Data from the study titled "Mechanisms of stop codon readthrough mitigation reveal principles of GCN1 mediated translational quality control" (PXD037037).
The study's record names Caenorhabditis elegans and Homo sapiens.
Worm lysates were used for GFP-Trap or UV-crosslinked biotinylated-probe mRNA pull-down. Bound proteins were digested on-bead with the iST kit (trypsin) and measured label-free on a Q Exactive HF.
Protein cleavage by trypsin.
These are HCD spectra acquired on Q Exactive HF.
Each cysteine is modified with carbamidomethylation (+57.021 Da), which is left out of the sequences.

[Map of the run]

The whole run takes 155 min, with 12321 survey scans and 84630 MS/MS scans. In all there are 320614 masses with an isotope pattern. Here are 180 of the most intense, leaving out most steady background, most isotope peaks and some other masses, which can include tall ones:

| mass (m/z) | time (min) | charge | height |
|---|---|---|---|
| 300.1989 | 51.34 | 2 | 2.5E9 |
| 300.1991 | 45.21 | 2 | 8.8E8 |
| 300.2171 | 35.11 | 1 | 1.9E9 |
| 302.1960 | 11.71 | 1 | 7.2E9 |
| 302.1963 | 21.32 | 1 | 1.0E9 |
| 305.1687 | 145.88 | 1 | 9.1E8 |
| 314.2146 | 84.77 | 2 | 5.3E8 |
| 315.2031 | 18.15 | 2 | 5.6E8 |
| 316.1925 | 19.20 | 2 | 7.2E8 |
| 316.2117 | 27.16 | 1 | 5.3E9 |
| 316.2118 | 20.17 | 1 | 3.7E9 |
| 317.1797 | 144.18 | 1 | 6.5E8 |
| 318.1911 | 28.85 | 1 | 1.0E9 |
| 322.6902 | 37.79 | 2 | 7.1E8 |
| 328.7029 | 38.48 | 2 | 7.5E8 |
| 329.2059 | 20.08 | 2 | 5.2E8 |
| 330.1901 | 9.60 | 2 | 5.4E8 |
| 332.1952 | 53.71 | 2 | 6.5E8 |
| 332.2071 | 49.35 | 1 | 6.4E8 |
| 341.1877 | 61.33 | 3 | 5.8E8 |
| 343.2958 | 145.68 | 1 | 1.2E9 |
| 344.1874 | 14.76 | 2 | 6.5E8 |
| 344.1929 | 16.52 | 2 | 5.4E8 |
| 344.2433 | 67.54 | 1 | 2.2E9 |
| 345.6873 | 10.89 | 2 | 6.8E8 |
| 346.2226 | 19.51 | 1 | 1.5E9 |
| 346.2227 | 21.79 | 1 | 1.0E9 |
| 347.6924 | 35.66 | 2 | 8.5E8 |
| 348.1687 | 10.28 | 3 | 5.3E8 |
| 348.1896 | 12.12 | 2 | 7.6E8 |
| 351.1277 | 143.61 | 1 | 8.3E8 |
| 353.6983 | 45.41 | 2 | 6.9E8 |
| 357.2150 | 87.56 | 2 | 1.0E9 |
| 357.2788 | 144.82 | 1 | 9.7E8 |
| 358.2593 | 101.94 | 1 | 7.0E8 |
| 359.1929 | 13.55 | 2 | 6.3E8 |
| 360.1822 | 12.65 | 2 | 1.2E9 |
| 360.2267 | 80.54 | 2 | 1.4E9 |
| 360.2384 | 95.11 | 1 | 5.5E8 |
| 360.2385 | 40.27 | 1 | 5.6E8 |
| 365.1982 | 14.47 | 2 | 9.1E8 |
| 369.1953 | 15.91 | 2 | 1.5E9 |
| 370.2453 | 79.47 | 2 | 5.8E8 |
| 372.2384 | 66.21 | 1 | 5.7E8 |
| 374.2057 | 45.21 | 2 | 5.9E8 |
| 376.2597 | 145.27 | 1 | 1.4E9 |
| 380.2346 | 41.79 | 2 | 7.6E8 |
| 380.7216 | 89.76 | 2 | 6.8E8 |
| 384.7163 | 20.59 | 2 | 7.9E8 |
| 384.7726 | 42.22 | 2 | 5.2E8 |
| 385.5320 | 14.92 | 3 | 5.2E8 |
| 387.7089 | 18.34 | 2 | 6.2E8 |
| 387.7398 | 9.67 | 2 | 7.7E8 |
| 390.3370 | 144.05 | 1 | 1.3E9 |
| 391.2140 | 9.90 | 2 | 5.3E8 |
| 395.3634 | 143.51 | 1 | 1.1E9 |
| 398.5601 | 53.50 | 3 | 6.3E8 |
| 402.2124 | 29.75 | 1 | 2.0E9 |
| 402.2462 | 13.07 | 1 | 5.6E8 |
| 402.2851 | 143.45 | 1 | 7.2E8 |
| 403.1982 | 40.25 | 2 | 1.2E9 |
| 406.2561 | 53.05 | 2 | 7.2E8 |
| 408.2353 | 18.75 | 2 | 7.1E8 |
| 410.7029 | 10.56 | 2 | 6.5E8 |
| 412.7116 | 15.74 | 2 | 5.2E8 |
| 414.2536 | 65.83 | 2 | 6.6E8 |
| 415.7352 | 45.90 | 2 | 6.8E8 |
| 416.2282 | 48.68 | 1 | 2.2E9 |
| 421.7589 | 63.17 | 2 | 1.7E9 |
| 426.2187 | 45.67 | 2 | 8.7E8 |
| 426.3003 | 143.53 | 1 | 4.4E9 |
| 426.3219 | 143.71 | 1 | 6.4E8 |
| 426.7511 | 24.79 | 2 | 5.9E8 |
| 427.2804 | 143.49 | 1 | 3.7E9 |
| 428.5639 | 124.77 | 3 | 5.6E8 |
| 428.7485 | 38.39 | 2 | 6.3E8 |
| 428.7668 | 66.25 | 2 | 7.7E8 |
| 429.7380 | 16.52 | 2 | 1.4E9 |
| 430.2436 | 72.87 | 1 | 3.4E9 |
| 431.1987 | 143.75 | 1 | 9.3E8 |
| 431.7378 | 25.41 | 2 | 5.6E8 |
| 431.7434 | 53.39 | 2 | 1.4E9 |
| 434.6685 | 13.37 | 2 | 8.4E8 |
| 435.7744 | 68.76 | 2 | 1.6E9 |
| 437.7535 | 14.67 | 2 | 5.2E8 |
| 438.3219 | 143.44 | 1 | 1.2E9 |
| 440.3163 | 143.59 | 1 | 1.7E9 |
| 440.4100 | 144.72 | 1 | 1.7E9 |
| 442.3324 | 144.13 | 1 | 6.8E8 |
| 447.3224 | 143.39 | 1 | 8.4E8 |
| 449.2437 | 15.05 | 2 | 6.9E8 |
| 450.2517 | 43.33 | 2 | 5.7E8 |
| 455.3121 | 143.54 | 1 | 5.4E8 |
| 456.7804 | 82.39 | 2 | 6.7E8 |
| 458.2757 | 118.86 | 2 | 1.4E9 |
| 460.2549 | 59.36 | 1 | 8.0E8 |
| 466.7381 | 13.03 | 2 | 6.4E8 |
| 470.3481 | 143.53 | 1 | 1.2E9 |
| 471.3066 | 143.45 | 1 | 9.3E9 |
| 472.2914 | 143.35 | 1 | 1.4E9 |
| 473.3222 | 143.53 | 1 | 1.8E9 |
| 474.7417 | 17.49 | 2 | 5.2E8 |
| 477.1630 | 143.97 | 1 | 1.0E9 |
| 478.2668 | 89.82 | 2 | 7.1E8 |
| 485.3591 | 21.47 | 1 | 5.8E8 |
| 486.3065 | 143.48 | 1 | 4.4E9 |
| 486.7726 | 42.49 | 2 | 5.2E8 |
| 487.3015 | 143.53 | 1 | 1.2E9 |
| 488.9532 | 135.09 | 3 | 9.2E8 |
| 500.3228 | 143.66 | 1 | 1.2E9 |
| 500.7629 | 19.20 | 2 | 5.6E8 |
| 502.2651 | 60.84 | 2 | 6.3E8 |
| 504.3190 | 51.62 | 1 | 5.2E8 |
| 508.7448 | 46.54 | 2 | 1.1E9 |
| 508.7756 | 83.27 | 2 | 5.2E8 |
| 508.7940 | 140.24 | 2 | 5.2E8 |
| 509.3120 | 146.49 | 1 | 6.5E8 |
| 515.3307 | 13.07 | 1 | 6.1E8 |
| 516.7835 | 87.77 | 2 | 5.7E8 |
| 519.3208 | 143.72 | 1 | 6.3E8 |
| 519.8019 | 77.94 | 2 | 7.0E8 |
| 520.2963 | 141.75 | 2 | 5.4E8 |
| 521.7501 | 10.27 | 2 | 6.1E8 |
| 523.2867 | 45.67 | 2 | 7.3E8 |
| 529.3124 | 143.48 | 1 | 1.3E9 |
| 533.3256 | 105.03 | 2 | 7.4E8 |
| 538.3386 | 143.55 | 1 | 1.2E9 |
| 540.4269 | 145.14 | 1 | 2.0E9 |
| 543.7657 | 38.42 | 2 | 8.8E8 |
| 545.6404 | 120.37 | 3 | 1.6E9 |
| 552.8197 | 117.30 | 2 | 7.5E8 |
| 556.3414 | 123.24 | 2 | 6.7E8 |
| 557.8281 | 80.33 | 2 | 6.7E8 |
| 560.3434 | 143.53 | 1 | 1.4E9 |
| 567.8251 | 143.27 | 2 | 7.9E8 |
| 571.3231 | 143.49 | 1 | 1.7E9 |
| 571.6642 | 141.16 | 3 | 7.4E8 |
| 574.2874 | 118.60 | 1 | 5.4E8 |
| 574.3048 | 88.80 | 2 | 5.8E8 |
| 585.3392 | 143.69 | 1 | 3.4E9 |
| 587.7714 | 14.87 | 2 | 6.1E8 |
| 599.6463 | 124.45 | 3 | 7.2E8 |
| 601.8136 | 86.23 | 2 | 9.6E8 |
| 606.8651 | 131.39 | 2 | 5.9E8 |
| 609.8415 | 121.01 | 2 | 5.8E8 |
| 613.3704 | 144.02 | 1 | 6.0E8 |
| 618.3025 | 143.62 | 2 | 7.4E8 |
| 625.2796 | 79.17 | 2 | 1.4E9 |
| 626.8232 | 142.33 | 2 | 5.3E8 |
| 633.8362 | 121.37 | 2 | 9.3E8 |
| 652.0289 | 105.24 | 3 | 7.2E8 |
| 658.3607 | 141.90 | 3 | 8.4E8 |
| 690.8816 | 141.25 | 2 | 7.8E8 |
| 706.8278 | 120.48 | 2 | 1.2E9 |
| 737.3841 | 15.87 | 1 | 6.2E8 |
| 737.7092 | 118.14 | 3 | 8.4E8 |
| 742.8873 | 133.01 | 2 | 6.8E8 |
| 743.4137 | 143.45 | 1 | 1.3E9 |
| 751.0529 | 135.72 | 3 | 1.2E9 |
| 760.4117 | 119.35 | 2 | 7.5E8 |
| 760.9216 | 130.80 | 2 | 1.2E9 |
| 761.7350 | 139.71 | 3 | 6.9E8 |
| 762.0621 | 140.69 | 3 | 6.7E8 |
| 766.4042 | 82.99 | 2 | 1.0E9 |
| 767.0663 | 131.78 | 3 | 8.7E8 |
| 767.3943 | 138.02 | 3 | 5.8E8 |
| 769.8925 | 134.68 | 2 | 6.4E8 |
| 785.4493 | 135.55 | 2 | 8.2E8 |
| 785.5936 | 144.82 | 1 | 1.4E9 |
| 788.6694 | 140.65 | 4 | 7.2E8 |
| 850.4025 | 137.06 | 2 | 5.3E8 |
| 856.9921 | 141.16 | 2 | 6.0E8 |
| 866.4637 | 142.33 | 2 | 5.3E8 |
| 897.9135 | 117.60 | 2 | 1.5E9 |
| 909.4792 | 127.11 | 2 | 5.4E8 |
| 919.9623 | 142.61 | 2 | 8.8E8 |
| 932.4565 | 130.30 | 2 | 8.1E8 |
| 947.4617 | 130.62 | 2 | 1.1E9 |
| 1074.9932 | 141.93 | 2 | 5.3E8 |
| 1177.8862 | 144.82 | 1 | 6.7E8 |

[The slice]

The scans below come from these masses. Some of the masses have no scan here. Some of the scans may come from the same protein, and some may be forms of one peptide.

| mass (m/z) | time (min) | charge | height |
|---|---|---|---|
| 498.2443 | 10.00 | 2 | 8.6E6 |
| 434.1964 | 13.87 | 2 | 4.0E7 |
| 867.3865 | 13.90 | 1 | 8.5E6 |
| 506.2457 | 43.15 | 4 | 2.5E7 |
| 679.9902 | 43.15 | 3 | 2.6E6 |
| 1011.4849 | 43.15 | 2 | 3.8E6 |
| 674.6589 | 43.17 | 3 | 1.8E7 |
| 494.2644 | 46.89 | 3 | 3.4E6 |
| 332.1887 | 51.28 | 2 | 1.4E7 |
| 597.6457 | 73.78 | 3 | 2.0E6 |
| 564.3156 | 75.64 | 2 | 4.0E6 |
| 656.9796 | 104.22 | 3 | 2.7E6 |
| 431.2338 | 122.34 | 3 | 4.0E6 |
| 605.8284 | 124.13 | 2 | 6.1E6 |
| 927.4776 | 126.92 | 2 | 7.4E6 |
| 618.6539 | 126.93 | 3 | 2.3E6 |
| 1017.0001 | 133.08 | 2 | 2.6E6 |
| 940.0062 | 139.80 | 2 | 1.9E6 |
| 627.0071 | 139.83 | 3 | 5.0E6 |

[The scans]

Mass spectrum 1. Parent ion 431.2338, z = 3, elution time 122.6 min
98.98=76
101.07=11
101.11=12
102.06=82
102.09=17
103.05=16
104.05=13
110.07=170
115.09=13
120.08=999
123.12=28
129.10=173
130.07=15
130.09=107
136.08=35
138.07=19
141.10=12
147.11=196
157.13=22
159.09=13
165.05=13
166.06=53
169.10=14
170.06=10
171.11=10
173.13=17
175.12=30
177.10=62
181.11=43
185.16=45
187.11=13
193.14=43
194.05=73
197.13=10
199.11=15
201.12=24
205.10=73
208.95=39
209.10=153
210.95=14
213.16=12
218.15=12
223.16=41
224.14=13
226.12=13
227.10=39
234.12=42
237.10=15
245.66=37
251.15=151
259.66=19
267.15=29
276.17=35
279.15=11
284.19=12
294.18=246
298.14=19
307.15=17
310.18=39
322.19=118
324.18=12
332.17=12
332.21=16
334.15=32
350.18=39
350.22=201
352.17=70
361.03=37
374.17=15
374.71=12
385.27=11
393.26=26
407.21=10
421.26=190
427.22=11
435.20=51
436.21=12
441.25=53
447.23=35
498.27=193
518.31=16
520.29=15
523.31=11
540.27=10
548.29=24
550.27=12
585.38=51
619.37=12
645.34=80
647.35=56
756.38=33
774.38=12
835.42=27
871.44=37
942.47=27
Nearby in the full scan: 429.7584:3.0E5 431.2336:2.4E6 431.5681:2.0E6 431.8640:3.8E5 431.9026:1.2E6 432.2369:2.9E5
Peak identities: imm K (101.11), imm E (102.06), imm H (110.07), imm F (120.08), y1-H2O (129.10), y1-NH3 (130.09), int. AP-CO (141.10), y1 (147.11), int. AP (169.10), int. FG-CO (177.10), int. HA-CO (181.11), a2 (185.16), int. PE-CO (199.11), int. FG (205.10), int. HA (209.10), b2 (213.16), int. LH-CO (223.16), int. PE (227.10), int. LH (251.15), b5++ (259.66), y2-H2O (276.17), y2 (294.18), int. APE (298.14), int. LHA (322.19), b6++ (324.18), b3-H2O (332.21), b3 (350.22), int. FGF (352.17), int. PEF (374.17), a4 (393.26), b4 (421.26), y7-H2O++ (427.22), int. HAPE (435.20), y3 (441.25), y4 (498.27), b5 (518.31), y9++ (540.27), y5 (645.34), b6 (647.35), y6-H2O (756.38), y6 (774.38), y7 (871.44), y8 (942.47)
Rank 1: VLHAPEFGFFK
Probability correct: 99%
From: STI1 domain-containing protein (hip-1, G5EE04)

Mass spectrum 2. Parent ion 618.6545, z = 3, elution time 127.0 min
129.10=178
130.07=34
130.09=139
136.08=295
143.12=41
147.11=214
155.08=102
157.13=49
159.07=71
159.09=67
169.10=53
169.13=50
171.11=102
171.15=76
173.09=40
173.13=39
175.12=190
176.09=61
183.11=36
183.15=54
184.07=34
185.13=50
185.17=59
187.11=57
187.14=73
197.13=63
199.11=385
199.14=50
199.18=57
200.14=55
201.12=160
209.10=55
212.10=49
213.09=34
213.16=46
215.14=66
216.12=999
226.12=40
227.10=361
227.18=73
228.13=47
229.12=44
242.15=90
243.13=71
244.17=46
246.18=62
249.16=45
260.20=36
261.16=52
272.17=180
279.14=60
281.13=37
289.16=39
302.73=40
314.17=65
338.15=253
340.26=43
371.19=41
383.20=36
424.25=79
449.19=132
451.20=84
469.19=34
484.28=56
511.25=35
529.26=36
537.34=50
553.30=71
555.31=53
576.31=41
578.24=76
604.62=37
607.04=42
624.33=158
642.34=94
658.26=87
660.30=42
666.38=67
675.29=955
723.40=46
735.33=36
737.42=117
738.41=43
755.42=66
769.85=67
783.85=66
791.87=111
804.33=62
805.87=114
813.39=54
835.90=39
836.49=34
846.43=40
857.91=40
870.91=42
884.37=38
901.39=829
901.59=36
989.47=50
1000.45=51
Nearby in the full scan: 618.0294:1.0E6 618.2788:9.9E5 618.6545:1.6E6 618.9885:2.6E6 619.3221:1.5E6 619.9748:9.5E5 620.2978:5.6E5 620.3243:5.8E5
Peak identities: a2 (143.12), b2 (171.11), y1 (175.12), b3 (242.15), y2 (289.16), int. ALE (314.17), y5++ (338.15), y3 (449.19), y7++ (451.20), b5 (484.28), b6 (555.31), y4 (578.24), b7-H2O (624.33), b7 (642.34), y5-NH3 (658.26), y5 (675.29), b8-H2O (737.42), b8 (755.42), y6 (804.33), b9-H2O (836.49), y7-NH3 (884.37), y7 (901.39), y8 (1000.45)
Rank 1: LGALEASIVVPEPECNR
Probability correct: 99%
From: Protein F37C4.5 (F37C4.5, O44400)

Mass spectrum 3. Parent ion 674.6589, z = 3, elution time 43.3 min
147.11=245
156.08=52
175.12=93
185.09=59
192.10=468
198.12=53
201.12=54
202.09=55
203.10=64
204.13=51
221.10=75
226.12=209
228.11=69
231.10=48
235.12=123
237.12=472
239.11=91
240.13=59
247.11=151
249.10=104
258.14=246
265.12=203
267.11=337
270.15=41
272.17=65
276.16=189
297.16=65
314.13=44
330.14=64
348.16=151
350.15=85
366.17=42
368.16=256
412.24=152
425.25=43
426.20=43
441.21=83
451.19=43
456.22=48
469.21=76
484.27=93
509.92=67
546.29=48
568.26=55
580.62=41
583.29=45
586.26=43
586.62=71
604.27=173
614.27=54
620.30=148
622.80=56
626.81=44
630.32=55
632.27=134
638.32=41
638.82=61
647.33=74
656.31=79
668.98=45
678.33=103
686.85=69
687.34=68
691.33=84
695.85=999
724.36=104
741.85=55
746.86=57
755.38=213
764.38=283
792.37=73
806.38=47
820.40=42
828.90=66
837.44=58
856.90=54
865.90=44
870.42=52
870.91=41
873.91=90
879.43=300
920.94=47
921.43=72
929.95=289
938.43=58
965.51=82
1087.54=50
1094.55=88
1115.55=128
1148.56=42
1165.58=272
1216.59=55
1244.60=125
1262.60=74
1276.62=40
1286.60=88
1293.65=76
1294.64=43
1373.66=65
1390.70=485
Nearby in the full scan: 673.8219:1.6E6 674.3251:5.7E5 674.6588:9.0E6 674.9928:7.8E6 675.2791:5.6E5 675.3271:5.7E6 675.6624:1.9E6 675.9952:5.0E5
Peak identities: y1 (147.11), int. PQ-CO (198.12), y3++ (203.10), int. PQ (226.12), int. TE (231.10), int. HP (235.12), a2 (237.12), int. EH-CO (239.11), b2-H2O (247.11), int. EH-H2O (249.10), y2-H2O (258.14), b2 (265.12), int. EH (267.11), y2 (276.16), int. PQA (297.16), b3-H2O (348.16), int. TEH-H2O (350.15), b3 (366.17), int. TEH (368.16), int. PQAE (426.20), int. TTEH (469.21), y4 (568.26), y9++ (583.29), y14+++ (586.62), a5 (604.27), y15+++ (620.30), b5 (632.27), y10-H2O++ (638.32), y10-NH3++ (638.82), y10++ (647.33), prec-NH3+++ (668.98), y11-H2O++ (686.85), y11-NH3++ (687.34), y11++ (695.85), y5 (724.36), y12-H2O++ (755.38), y12++ (764.38), y13++ (828.90), y6 (837.44), y14-H2O++ (870.42), y14-NH3++ (870.91), b14++ (873.91), y14++ (879.43), y15-H2O++ (920.94), y15-NH3++ (921.43), y15++ (929.95), b15++ (938.43), y7 (965.51), y8 (1094.55), y9-NH3 (1148.56), y9 (1165.58), y10-NH3 (1276.62), y10 (1293.65), y11-NH3 (1373.66), y11 (1390.70)
Rank 1: YTTEHPQAEQIRYEEK
Probability correct: 99%
From: Protein F37C4.5 (F37C4.5, O44400)

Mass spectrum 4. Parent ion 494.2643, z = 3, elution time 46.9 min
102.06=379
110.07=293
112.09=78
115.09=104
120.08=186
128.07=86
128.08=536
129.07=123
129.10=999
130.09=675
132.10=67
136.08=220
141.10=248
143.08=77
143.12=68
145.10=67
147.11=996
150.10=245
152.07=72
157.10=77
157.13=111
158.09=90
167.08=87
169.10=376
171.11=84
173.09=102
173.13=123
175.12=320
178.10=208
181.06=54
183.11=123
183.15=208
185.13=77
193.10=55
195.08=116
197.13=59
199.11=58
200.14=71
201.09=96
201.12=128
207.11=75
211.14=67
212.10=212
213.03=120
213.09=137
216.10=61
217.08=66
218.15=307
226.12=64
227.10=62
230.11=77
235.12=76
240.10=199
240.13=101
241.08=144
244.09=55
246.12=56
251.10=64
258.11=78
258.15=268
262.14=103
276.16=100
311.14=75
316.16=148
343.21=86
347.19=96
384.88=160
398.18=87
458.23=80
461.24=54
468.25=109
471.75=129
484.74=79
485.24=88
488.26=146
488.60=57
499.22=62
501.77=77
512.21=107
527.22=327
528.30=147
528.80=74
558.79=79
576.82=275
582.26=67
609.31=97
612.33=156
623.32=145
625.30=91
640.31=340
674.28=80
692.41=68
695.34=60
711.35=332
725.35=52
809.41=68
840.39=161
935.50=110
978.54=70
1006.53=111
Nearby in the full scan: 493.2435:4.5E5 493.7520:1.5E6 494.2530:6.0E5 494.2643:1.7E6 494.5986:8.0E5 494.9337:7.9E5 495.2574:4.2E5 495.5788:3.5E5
Peak identities: imm E (102.06), imm R-NH3 (112.09), y1-H2O (129.10), y1-NH3 (130.09), y1 (147.11), y2-H2O (200.14), y2-NH3 (201.12), y2 (218.15), a2 (230.11), b2-H2O (240.10), b2-NH3 (241.08), b2 (258.11), b3-H2O (311.14), y3 (347.19), y10+++ (384.88), y4 (461.24), y8++ (471.75), prec-H2O+++ (488.26), prec-NH3+++ (488.60), b9-H2O++ (501.77), y9++ (528.30), b10-H2O++ (558.79), y10++ (576.82), y11++ (612.33), b11-H2O++ (623.32), int. PILRPD (692.41)
Rank 1: QEAPILRPDNEAK
Probability correct: 99%
From: PIPK domain-containing protein (ppk-1, O01759)

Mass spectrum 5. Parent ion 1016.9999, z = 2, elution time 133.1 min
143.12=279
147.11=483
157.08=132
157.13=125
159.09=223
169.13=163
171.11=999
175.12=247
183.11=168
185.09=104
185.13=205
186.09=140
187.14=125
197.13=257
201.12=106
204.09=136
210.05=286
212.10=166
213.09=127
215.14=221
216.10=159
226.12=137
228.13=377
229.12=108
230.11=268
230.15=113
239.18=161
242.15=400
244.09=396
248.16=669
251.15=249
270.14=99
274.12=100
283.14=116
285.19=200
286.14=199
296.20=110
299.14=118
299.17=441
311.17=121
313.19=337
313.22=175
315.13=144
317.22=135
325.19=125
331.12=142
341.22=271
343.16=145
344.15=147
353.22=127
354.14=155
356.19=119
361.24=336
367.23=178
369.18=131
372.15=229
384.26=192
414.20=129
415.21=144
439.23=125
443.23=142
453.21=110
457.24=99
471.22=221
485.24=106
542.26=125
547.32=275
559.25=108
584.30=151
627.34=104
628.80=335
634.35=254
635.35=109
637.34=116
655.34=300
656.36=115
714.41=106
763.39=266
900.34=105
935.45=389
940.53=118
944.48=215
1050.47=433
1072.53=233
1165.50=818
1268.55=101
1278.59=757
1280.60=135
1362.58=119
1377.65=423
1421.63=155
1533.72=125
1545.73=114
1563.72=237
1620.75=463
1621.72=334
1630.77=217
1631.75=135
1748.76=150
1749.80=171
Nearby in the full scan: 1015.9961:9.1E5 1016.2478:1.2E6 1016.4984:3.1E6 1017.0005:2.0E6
Peak identities: -
Rank 1: no confident match

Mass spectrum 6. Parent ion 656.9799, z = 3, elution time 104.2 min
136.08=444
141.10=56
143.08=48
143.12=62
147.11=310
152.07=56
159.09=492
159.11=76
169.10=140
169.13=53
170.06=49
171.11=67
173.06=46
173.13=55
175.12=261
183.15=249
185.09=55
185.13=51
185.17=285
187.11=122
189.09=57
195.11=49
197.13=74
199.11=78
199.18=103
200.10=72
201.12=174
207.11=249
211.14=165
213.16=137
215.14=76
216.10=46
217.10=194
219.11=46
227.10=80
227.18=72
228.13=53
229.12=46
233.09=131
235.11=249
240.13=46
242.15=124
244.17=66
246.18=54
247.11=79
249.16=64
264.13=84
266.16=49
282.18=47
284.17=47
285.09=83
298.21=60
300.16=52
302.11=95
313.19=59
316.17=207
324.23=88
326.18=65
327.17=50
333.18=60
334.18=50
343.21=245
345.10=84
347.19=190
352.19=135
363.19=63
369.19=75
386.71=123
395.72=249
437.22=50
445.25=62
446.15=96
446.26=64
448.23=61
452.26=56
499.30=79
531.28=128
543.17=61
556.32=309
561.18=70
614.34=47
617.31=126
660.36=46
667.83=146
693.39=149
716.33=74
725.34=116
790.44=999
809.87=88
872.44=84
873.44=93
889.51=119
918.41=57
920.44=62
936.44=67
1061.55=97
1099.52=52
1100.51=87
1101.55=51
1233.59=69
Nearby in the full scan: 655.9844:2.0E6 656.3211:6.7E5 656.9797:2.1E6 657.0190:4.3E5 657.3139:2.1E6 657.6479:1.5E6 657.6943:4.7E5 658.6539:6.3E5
Peak identities: int. PA-CO (141.10), imm W (159.09), int. SV-CO (159.11), int. PA (169.10), int. VP-CO (169.13), int. GD (173.06), y1 (175.12), int. SV (187.11), int. VP (197.13), a2 (207.11), b2-H2O (217.10), b2 (235.11), b3-H2O (316.17), b3 (334.18), y3 (343.21), y7++ (347.19), y8++ (395.72), y9++ (445.25), int. PHGGV (448.23), y5 (499.30), y11++ (531.28), y6 (556.32), y13++ (617.31), y14++ (667.83), y7 (693.39), y15-H2O++ (716.33), y15++ (725.34), y8 (790.44), y16-NH3++ (809.87), y9 (889.51), y11 (1061.55), y13 (1233.59)
Rank 1: FSVWDTGDGDVPHGGVPAR
Probability correct: 99%
From: PIPK domain-containing protein (ppk-1, O01759)

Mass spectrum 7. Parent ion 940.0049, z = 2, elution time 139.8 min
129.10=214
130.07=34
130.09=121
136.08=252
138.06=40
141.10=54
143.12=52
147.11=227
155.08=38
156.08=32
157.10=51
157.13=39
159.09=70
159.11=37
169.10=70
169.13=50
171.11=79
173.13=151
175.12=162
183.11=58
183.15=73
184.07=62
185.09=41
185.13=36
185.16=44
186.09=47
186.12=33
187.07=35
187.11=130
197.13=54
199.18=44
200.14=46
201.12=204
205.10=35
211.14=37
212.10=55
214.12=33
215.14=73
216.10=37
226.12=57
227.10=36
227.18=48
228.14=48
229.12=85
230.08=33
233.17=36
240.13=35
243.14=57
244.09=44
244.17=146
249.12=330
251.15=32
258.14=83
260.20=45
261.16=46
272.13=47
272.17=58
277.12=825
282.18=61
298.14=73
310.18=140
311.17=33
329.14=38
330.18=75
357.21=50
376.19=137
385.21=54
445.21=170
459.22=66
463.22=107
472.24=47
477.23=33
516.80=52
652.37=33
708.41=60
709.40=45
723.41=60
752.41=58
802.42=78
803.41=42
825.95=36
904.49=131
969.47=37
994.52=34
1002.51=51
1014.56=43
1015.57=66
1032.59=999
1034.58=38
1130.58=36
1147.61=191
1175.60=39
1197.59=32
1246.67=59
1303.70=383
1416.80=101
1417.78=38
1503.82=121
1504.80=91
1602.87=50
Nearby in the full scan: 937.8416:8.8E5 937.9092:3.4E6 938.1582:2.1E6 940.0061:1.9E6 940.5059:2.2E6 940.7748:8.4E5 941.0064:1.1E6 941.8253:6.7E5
Peak identities: y1-H2O (129.10), y1-NH3 (130.09), imm Y (136.08), int. LG-CO (143.12), y1 (147.11), int. GV (157.10), int. VS-CO (159.11), int. VS-H2O (169.10), int. LG (171.11), int. SL-CO (173.13), int. SL-H2O (183.11), int. VS (187.11), int. NI-CO (200.14), int. SL (201.12), int. PN (212.10), int. IE-CO (215.14), int. NI (228.14), int. EV (229.12), int. SLG-H2O (240.13), int. IE (243.14), a2 (249.12), int. SLG (258.14), int. GVD (272.13), b2 (277.12), y2 (310.18), int. VSLG (357.21), b3 (376.19), int. LGVD (385.21), b4-H2O (445.21), b4 (463.22), y8++ (516.80), y5 (708.41), int. PNIRIE (723.41), y13++ (752.41), y8-H2O (1014.56), y8-NH3 (1015.57), y8 (1032.59), y9-NH3 (1130.58), y9 (1147.61), y11 (1303.70), y13 (1503.82), y14 (1602.87)
Rank 1: FEVSLGVDPNIRIEYK
Probability correct: 99%
From: Protein F37C4.5 (F37C4.5, O44400)

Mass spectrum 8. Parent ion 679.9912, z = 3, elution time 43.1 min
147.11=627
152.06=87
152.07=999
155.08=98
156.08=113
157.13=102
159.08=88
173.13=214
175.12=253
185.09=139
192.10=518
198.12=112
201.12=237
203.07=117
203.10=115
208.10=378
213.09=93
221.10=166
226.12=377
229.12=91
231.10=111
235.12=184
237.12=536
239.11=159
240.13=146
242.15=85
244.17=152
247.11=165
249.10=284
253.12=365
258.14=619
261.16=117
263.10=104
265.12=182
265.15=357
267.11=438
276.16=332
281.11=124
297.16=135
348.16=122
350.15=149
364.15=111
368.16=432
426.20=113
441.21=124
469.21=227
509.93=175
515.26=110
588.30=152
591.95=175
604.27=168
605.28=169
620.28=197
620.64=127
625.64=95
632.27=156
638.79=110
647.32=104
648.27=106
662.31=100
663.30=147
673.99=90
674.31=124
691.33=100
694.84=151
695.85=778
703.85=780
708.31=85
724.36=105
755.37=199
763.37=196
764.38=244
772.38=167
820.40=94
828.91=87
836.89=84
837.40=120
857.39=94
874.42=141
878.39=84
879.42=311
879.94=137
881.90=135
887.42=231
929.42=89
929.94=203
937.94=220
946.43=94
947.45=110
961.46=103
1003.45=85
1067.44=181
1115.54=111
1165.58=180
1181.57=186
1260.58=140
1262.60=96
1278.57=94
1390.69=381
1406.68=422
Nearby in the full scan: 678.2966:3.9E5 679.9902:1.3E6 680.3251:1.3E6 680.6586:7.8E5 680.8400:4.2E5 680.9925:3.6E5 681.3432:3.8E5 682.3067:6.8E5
Peak identities: y1 (147.11), y3++ (203.10), a2 (237.12), b2-H2O (247.11), y2-H2O (258.14), b2 (265.12), y2 (276.16), b3-H2O (348.16), int. TEH-H2O (350.15), b6-H2O++ (364.15), int. TEH (368.16), int. TTEH (469.21), y14+++ (591.95), a5 (604.27), y15+++ (625.64), b5 (632.27), y10++ (647.32), prec-H2O+++ (673.99), prec-NH3+++ (674.31), y11-H2O++ (694.84), y11++ (703.85), y5 (724.36), y12-H2O++ (763.37), y12++ (772.38), y13++ (836.89), y13++ M+1 (837.40), b14++ (881.90), y14++ (887.42), y15-NH3++ (929.42), y15++ (937.94), b15++ (946.43), y9 (1165.58), y11 (1406.68)
Rank 1: YTTEHP[+15.9949]QAEQIRYEEK
Probability correct: 40%
Close rivals: YTTEH[+15.9949]PQAEQIRYEEK (prob. 25%)
Localization is not certain.
From: Protein F37C4.5 (F37C4.5, O44400), if the peptide is right

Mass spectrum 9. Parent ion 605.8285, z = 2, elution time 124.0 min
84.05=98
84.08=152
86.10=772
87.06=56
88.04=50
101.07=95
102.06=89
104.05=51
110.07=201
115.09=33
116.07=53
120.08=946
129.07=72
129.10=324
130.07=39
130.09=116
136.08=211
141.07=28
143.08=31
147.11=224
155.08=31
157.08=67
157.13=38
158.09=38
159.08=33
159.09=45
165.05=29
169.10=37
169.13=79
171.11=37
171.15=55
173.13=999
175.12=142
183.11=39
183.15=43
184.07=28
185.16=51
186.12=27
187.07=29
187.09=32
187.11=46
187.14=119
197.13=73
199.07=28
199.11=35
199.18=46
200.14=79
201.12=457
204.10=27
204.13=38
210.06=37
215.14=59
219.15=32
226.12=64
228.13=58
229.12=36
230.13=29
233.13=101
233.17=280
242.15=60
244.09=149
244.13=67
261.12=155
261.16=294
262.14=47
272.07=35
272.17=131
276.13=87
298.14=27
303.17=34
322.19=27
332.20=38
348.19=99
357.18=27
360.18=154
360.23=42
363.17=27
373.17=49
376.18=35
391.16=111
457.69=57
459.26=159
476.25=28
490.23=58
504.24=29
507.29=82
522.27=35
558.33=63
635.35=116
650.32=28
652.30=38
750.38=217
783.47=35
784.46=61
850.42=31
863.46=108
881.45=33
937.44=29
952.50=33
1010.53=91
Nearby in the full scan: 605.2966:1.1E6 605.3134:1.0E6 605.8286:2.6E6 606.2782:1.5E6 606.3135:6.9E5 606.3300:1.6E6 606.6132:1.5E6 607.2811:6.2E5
Peak identities: imm K-NH3 (84.08), imm L/I (86.10), imm N (87.06), imm D (88.04), int. GA-CO (101.07), imm F (120.08), int. GA (129.07), y1-H2O (129.10), y1-NH3 (130.09), y1 (147.11), a2 (173.13), b2-H2O (183.11), b2 (201.12), int. LD (229.12), int. DGA (244.09), y2-NH3 (244.13), y2 (261.16), int. GAF (276.13), b3 (348.19), int. LDGA (357.18), int. FLD (376.18), int. DGAF (391.16), y4 (507.29), y6 (635.35), y7 (750.38), y8 (863.46), y9 (1010.53)
Rank 1: SIFLDGAFVNK
Probability correct: 99%
From: Protein F37C4.5 (F37C4.5, O44400)

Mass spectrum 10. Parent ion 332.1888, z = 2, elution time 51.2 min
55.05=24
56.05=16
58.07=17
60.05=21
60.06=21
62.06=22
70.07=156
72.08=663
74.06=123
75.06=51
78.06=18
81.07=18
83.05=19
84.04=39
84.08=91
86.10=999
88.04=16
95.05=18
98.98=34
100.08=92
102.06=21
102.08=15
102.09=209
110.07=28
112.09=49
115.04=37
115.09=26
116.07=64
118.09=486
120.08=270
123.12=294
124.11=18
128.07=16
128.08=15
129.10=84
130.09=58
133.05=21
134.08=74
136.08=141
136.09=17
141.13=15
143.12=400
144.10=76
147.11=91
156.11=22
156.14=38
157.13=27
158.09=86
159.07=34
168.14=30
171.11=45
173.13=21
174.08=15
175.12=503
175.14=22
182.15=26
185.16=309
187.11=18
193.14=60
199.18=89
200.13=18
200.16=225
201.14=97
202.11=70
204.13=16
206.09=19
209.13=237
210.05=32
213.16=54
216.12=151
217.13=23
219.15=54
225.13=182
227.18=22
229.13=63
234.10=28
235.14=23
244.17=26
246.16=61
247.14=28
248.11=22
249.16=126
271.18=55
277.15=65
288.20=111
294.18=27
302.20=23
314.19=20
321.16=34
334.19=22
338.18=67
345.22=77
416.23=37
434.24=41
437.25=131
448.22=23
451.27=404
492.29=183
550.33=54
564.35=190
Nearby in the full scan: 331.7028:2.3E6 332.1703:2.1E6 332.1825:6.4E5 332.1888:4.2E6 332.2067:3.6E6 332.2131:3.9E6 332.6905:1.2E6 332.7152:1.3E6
Peak identities: -
Rank 1: unassigned

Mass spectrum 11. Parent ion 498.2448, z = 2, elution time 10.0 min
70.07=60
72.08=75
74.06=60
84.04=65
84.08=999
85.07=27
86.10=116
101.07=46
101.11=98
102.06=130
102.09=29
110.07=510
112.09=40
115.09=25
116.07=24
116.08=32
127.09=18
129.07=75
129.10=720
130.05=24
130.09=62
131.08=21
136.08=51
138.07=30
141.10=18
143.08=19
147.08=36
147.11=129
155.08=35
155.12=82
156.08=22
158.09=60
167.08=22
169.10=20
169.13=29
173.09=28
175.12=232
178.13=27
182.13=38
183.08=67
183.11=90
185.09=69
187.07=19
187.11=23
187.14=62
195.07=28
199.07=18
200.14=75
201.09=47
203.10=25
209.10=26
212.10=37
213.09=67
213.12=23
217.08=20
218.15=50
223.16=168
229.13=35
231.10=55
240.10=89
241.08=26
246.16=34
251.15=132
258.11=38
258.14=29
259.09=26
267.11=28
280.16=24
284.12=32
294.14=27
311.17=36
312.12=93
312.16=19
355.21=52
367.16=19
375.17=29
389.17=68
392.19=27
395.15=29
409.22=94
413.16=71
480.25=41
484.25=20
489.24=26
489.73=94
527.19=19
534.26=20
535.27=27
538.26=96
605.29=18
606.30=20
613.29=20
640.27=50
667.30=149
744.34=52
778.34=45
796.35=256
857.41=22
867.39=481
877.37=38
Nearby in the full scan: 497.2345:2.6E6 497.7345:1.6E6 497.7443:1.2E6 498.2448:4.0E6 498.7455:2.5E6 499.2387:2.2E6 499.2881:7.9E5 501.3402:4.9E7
Peak identities: imm E-H2O (84.04), imm K-NH3 (84.08), a1 (101.11), imm E (102.06), imm R-NH3 (112.09), imm Y (136.08), y1-NH3 (158.09), y1 (175.12), b2-H2O (182.13), b2-NH3 (183.11), b2 (200.14), y2-NH3 (229.13), y2 (246.16), b3-H2O (311.17), b3-NH3 (312.16), b6-NH3++ (367.16), y3-NH3 (392.19), y3 (409.22), prec-H2O++ (489.24), prec-NH3++ (489.73), y4 (538.26), y5 (667.30), y6-H2O (778.34), y6 (796.35), y7 (867.39)
Rank 1: KAEEEYAR
Probability correct: 99%
From: Protein F37C4.5 (F37C4.5, O44400)

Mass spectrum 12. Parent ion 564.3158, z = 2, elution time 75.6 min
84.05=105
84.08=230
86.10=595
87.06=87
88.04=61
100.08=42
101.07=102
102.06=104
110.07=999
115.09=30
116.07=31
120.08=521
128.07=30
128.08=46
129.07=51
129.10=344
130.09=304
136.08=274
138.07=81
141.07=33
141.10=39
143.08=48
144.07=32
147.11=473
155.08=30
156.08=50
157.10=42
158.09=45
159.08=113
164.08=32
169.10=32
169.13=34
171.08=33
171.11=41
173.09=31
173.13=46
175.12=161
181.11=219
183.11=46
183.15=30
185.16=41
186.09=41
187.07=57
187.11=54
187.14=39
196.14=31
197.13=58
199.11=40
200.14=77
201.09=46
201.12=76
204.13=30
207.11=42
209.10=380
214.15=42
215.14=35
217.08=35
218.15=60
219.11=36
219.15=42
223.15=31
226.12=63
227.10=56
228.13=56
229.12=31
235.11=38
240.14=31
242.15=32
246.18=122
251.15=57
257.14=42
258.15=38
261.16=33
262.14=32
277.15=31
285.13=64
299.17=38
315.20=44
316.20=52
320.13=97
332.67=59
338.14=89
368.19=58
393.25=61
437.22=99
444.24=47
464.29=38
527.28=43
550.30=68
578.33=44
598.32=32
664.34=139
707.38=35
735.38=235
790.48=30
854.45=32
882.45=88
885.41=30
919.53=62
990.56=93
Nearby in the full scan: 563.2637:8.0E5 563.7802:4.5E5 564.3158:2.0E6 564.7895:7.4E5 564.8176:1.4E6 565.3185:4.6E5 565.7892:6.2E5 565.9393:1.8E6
Peak identities: imm E-H2O (84.05), imm K-NH3 (84.08), imm L/I (86.10), imm N (87.06), imm E (102.06), imm H (110.07), imm F (120.08), y1-H2O (129.10), y1-NH3 (130.09), y1 (147.11), int. NA-CO (158.09), int. AE-CO (173.09), a2 (181.11), int. NA (186.09), int. LN-CO (200.14), int. AE (201.09), int. EV-CO (201.12), b2 (209.10), int. AF (219.11), int. LN (228.13), int. EV (229.12), y2 (246.18), int. LNA (299.17), b3-H2O (320.13), b6++ (332.67), b3 (338.14), b7++ (368.19), y3 (393.25), b4 (437.22), y4 (464.29), b5 (550.30), y5 (578.33), b6 (664.34), a7 (707.38), b7 (735.38), y7 (790.48), a8 (854.45), b8 (882.45), y8 (919.53), y9 (990.56)
Rank 1: HAEVLNAFVK
Probability correct: 99%
From: Golgi-specific brefeldin A-resistance guanine nucleotide exchange factor 1 homolog (gbf-1, G5EGS5)

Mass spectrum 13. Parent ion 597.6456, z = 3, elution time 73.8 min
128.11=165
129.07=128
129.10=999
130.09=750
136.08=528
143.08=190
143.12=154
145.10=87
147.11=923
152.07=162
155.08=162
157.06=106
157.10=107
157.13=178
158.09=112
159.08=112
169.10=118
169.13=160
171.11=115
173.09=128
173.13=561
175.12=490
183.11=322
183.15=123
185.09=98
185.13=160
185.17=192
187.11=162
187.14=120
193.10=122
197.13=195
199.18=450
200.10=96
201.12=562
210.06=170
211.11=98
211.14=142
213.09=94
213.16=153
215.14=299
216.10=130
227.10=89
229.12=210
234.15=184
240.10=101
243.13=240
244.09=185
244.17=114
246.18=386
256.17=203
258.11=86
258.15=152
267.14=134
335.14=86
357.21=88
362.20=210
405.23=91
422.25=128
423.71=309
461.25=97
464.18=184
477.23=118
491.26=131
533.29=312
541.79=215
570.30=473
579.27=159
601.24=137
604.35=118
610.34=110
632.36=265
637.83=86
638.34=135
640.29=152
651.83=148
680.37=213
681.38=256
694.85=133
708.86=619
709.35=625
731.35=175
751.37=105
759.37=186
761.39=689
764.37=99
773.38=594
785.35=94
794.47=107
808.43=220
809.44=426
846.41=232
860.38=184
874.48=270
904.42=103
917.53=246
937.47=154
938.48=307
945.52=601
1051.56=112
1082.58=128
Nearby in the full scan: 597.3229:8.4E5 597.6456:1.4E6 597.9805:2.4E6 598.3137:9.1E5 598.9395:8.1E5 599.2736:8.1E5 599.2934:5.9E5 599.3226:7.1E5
Peak identities: y1-H2O (129.10), y1-NH3 (130.09), imm Y (136.08), y1 (147.11), y2 (246.18), b4++ (267.14), int. GYN (335.14), y3-H2O (357.21), b3 (405.23), y7++ (423.71), int. GYNE (464.18), b4 (533.29), b9++ (541.79), b10++ (570.30), b5 (632.36), b12++ (708.86), y6 (709.35), b6 (761.39), b13-H2O++ (764.37), b13++ (773.38), y7 (846.41), b7 (874.48), a8 (917.53), b8 (945.52), b9 (1082.58)
Rank 1: RTFQVELAHGYNEVK
Probability correct: 99%
From: Protein F37C4.5 (F37C4.5, O44400)

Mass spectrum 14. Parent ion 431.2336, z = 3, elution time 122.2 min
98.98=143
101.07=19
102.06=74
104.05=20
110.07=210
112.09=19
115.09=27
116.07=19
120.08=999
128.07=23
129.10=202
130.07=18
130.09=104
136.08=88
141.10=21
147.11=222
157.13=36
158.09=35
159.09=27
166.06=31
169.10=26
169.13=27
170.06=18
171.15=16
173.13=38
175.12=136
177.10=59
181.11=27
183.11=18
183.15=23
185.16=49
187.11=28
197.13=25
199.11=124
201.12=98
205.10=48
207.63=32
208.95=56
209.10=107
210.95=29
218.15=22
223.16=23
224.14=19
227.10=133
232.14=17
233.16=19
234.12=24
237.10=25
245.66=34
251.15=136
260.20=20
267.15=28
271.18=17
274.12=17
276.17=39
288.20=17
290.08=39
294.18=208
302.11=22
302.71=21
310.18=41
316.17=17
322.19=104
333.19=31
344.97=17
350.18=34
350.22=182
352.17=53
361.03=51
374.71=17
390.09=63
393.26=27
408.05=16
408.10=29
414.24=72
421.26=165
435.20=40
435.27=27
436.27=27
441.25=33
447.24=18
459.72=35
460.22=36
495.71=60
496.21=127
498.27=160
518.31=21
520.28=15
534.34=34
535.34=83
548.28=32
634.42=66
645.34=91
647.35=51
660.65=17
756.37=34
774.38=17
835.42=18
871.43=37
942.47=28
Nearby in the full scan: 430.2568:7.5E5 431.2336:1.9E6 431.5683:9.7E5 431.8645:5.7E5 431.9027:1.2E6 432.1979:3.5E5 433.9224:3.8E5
The same precursor as scan 1 and at about the same time. Shared peaks include that scan's y1, y2, y3, y4, y5, y6, y7 and y8.
Peak identities: imm E (102.06), imm H (110.07), imm F (120.08), y1-H2O (129.10), y1-NH3 (130.09), int. AP-CO (141.10), y1 (147.11), int. AP (169.10), int. FG-CO (177.10), int. HA-CO (181.11), a2 (185.16), int. PE-CO (199.11), int. FG (205.10), int. HA (209.10), int. LH-CO (223.16), int. PE (227.10), int. LH (251.15), y2-H2O (276.17), y2 (294.18), int. LHA (322.19), b3 (350.22), int. FGF (352.17), a4 (393.26), b4 (421.26), int. HAPE (435.20), y3 (441.25), y4 (498.27), b5 (518.31), y5 (645.34), b6 (647.35), y6-H2O (756.37), y6 (774.38), y7 (871.43), y8 (942.47)
Rank 1: VLHAPEFGFFK
Probability correct: 99%
From: STI1 domain-containing protein (hip-1, G5EE04)

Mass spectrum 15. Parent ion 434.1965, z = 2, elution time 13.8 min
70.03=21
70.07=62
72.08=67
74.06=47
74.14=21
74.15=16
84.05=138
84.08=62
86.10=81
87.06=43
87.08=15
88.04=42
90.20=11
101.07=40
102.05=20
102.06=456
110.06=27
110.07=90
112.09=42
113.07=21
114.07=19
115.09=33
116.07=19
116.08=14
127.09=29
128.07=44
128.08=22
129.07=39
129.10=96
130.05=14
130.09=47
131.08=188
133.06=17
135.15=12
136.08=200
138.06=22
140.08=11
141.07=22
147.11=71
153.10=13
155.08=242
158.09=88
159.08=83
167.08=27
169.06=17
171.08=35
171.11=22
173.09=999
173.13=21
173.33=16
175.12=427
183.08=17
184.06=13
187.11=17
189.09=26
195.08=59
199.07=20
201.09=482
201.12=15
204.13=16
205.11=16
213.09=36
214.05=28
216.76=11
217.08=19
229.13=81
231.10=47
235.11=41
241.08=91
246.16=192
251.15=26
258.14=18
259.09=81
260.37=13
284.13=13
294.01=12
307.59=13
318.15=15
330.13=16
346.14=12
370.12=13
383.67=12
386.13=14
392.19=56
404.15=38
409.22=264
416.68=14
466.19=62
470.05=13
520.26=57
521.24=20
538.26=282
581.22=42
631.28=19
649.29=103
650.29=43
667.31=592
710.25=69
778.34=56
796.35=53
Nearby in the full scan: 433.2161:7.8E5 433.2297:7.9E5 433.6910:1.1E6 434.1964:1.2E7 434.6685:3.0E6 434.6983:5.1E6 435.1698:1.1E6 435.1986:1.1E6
Against scan 11, the neutral mass is about 128.10 Da lighter. Shared peaks include scan 11's y1, y2, y3, y4, y5 and y6.
Peak identities: imm E-H2O (84.05), imm E (102.06), imm R-NH3 (112.09), imm Y (136.08), y1-NH3 (158.09), a2 (173.09), y1 (175.12), b2-H2O (183.08), b2 (201.09), y2-NH3 (229.13), int. EE-CO (231.10), int. YA (235.11), int. EE-H2O (241.08), y2 (246.16), int. EE (259.09), b3 (330.13), y3-NH3 (392.19), y3 (409.22), y4 (538.26), y5-H2O (649.29), y5 (667.31), y6-H2O (778.34), y6 (796.35)
Rank 1: AEEEYAR
Probability correct: 99%
From: Protein F37C4.5 (F37C4.5, O44400)

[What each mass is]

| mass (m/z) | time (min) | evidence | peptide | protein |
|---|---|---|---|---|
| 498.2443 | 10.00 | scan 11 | KAEEEYAR | F37C4.5 |
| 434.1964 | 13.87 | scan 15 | AEEEYAR | F37C4.5 |
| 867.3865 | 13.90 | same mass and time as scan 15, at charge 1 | AEEEYAR | F37C4.5 |
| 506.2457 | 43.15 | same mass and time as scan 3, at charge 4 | YTTEHPQAEQIRYEEK | F37C4.5 |
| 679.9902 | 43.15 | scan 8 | YTTEHP[+15.9949]QAEQIRYEEK (only a guess) | F37C4.5, if the peptide is right |
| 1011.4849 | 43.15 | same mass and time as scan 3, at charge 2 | YTTEHPQAEQIRYEEK | F37C4.5 |
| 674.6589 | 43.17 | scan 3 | YTTEHPQAEQIRYEEK | F37C4.5 |
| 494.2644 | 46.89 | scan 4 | QEAPILRPDNEAK | ppk-1 |
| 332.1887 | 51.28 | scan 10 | unknown | - |
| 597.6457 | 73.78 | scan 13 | RTFQVELAHGYNEVK | F37C4.5 |
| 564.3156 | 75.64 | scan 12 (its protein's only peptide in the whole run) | HAEVLNAFVK | gbf-1 (rests on one peptide) |
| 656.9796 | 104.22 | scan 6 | FSVWDTGDGDVPHGGVPAR | ppk-1 |
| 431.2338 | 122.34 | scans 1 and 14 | VLHAPEFGFFK | hip-1 |
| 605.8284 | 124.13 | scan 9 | SIFLDGAFVNK | F37C4.5 |
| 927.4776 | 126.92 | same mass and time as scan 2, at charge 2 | LGALEASIVVPEPECNR | F37C4.5 |
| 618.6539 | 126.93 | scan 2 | LGALEASIVVPEPECNR | F37C4.5 |
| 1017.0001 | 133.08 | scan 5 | unknown | - |
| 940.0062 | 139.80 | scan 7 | FEVSLGVDPNIRIEYK | F37C4.5 |
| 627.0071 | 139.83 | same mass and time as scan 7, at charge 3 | FEVSLGVDPNIRIEYK | F37C4.5 |

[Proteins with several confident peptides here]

- Scans 2, 3, 7, 9, 11, 13 and 15: 7 peptides of Protein F37C4.5 (F37C4.5, O44400). These scans cover residues 34-48, 174-181, 279-295, 404-414, 426-441 and 540-555 of its 556 residues. Scan 8 may belong here too.
- Scans 4 and 6: 2 peptides of PIPK domain-containing protein (ppk-1, O01759). These scans cover residues 33-45 and 375-393 of its 611 residues.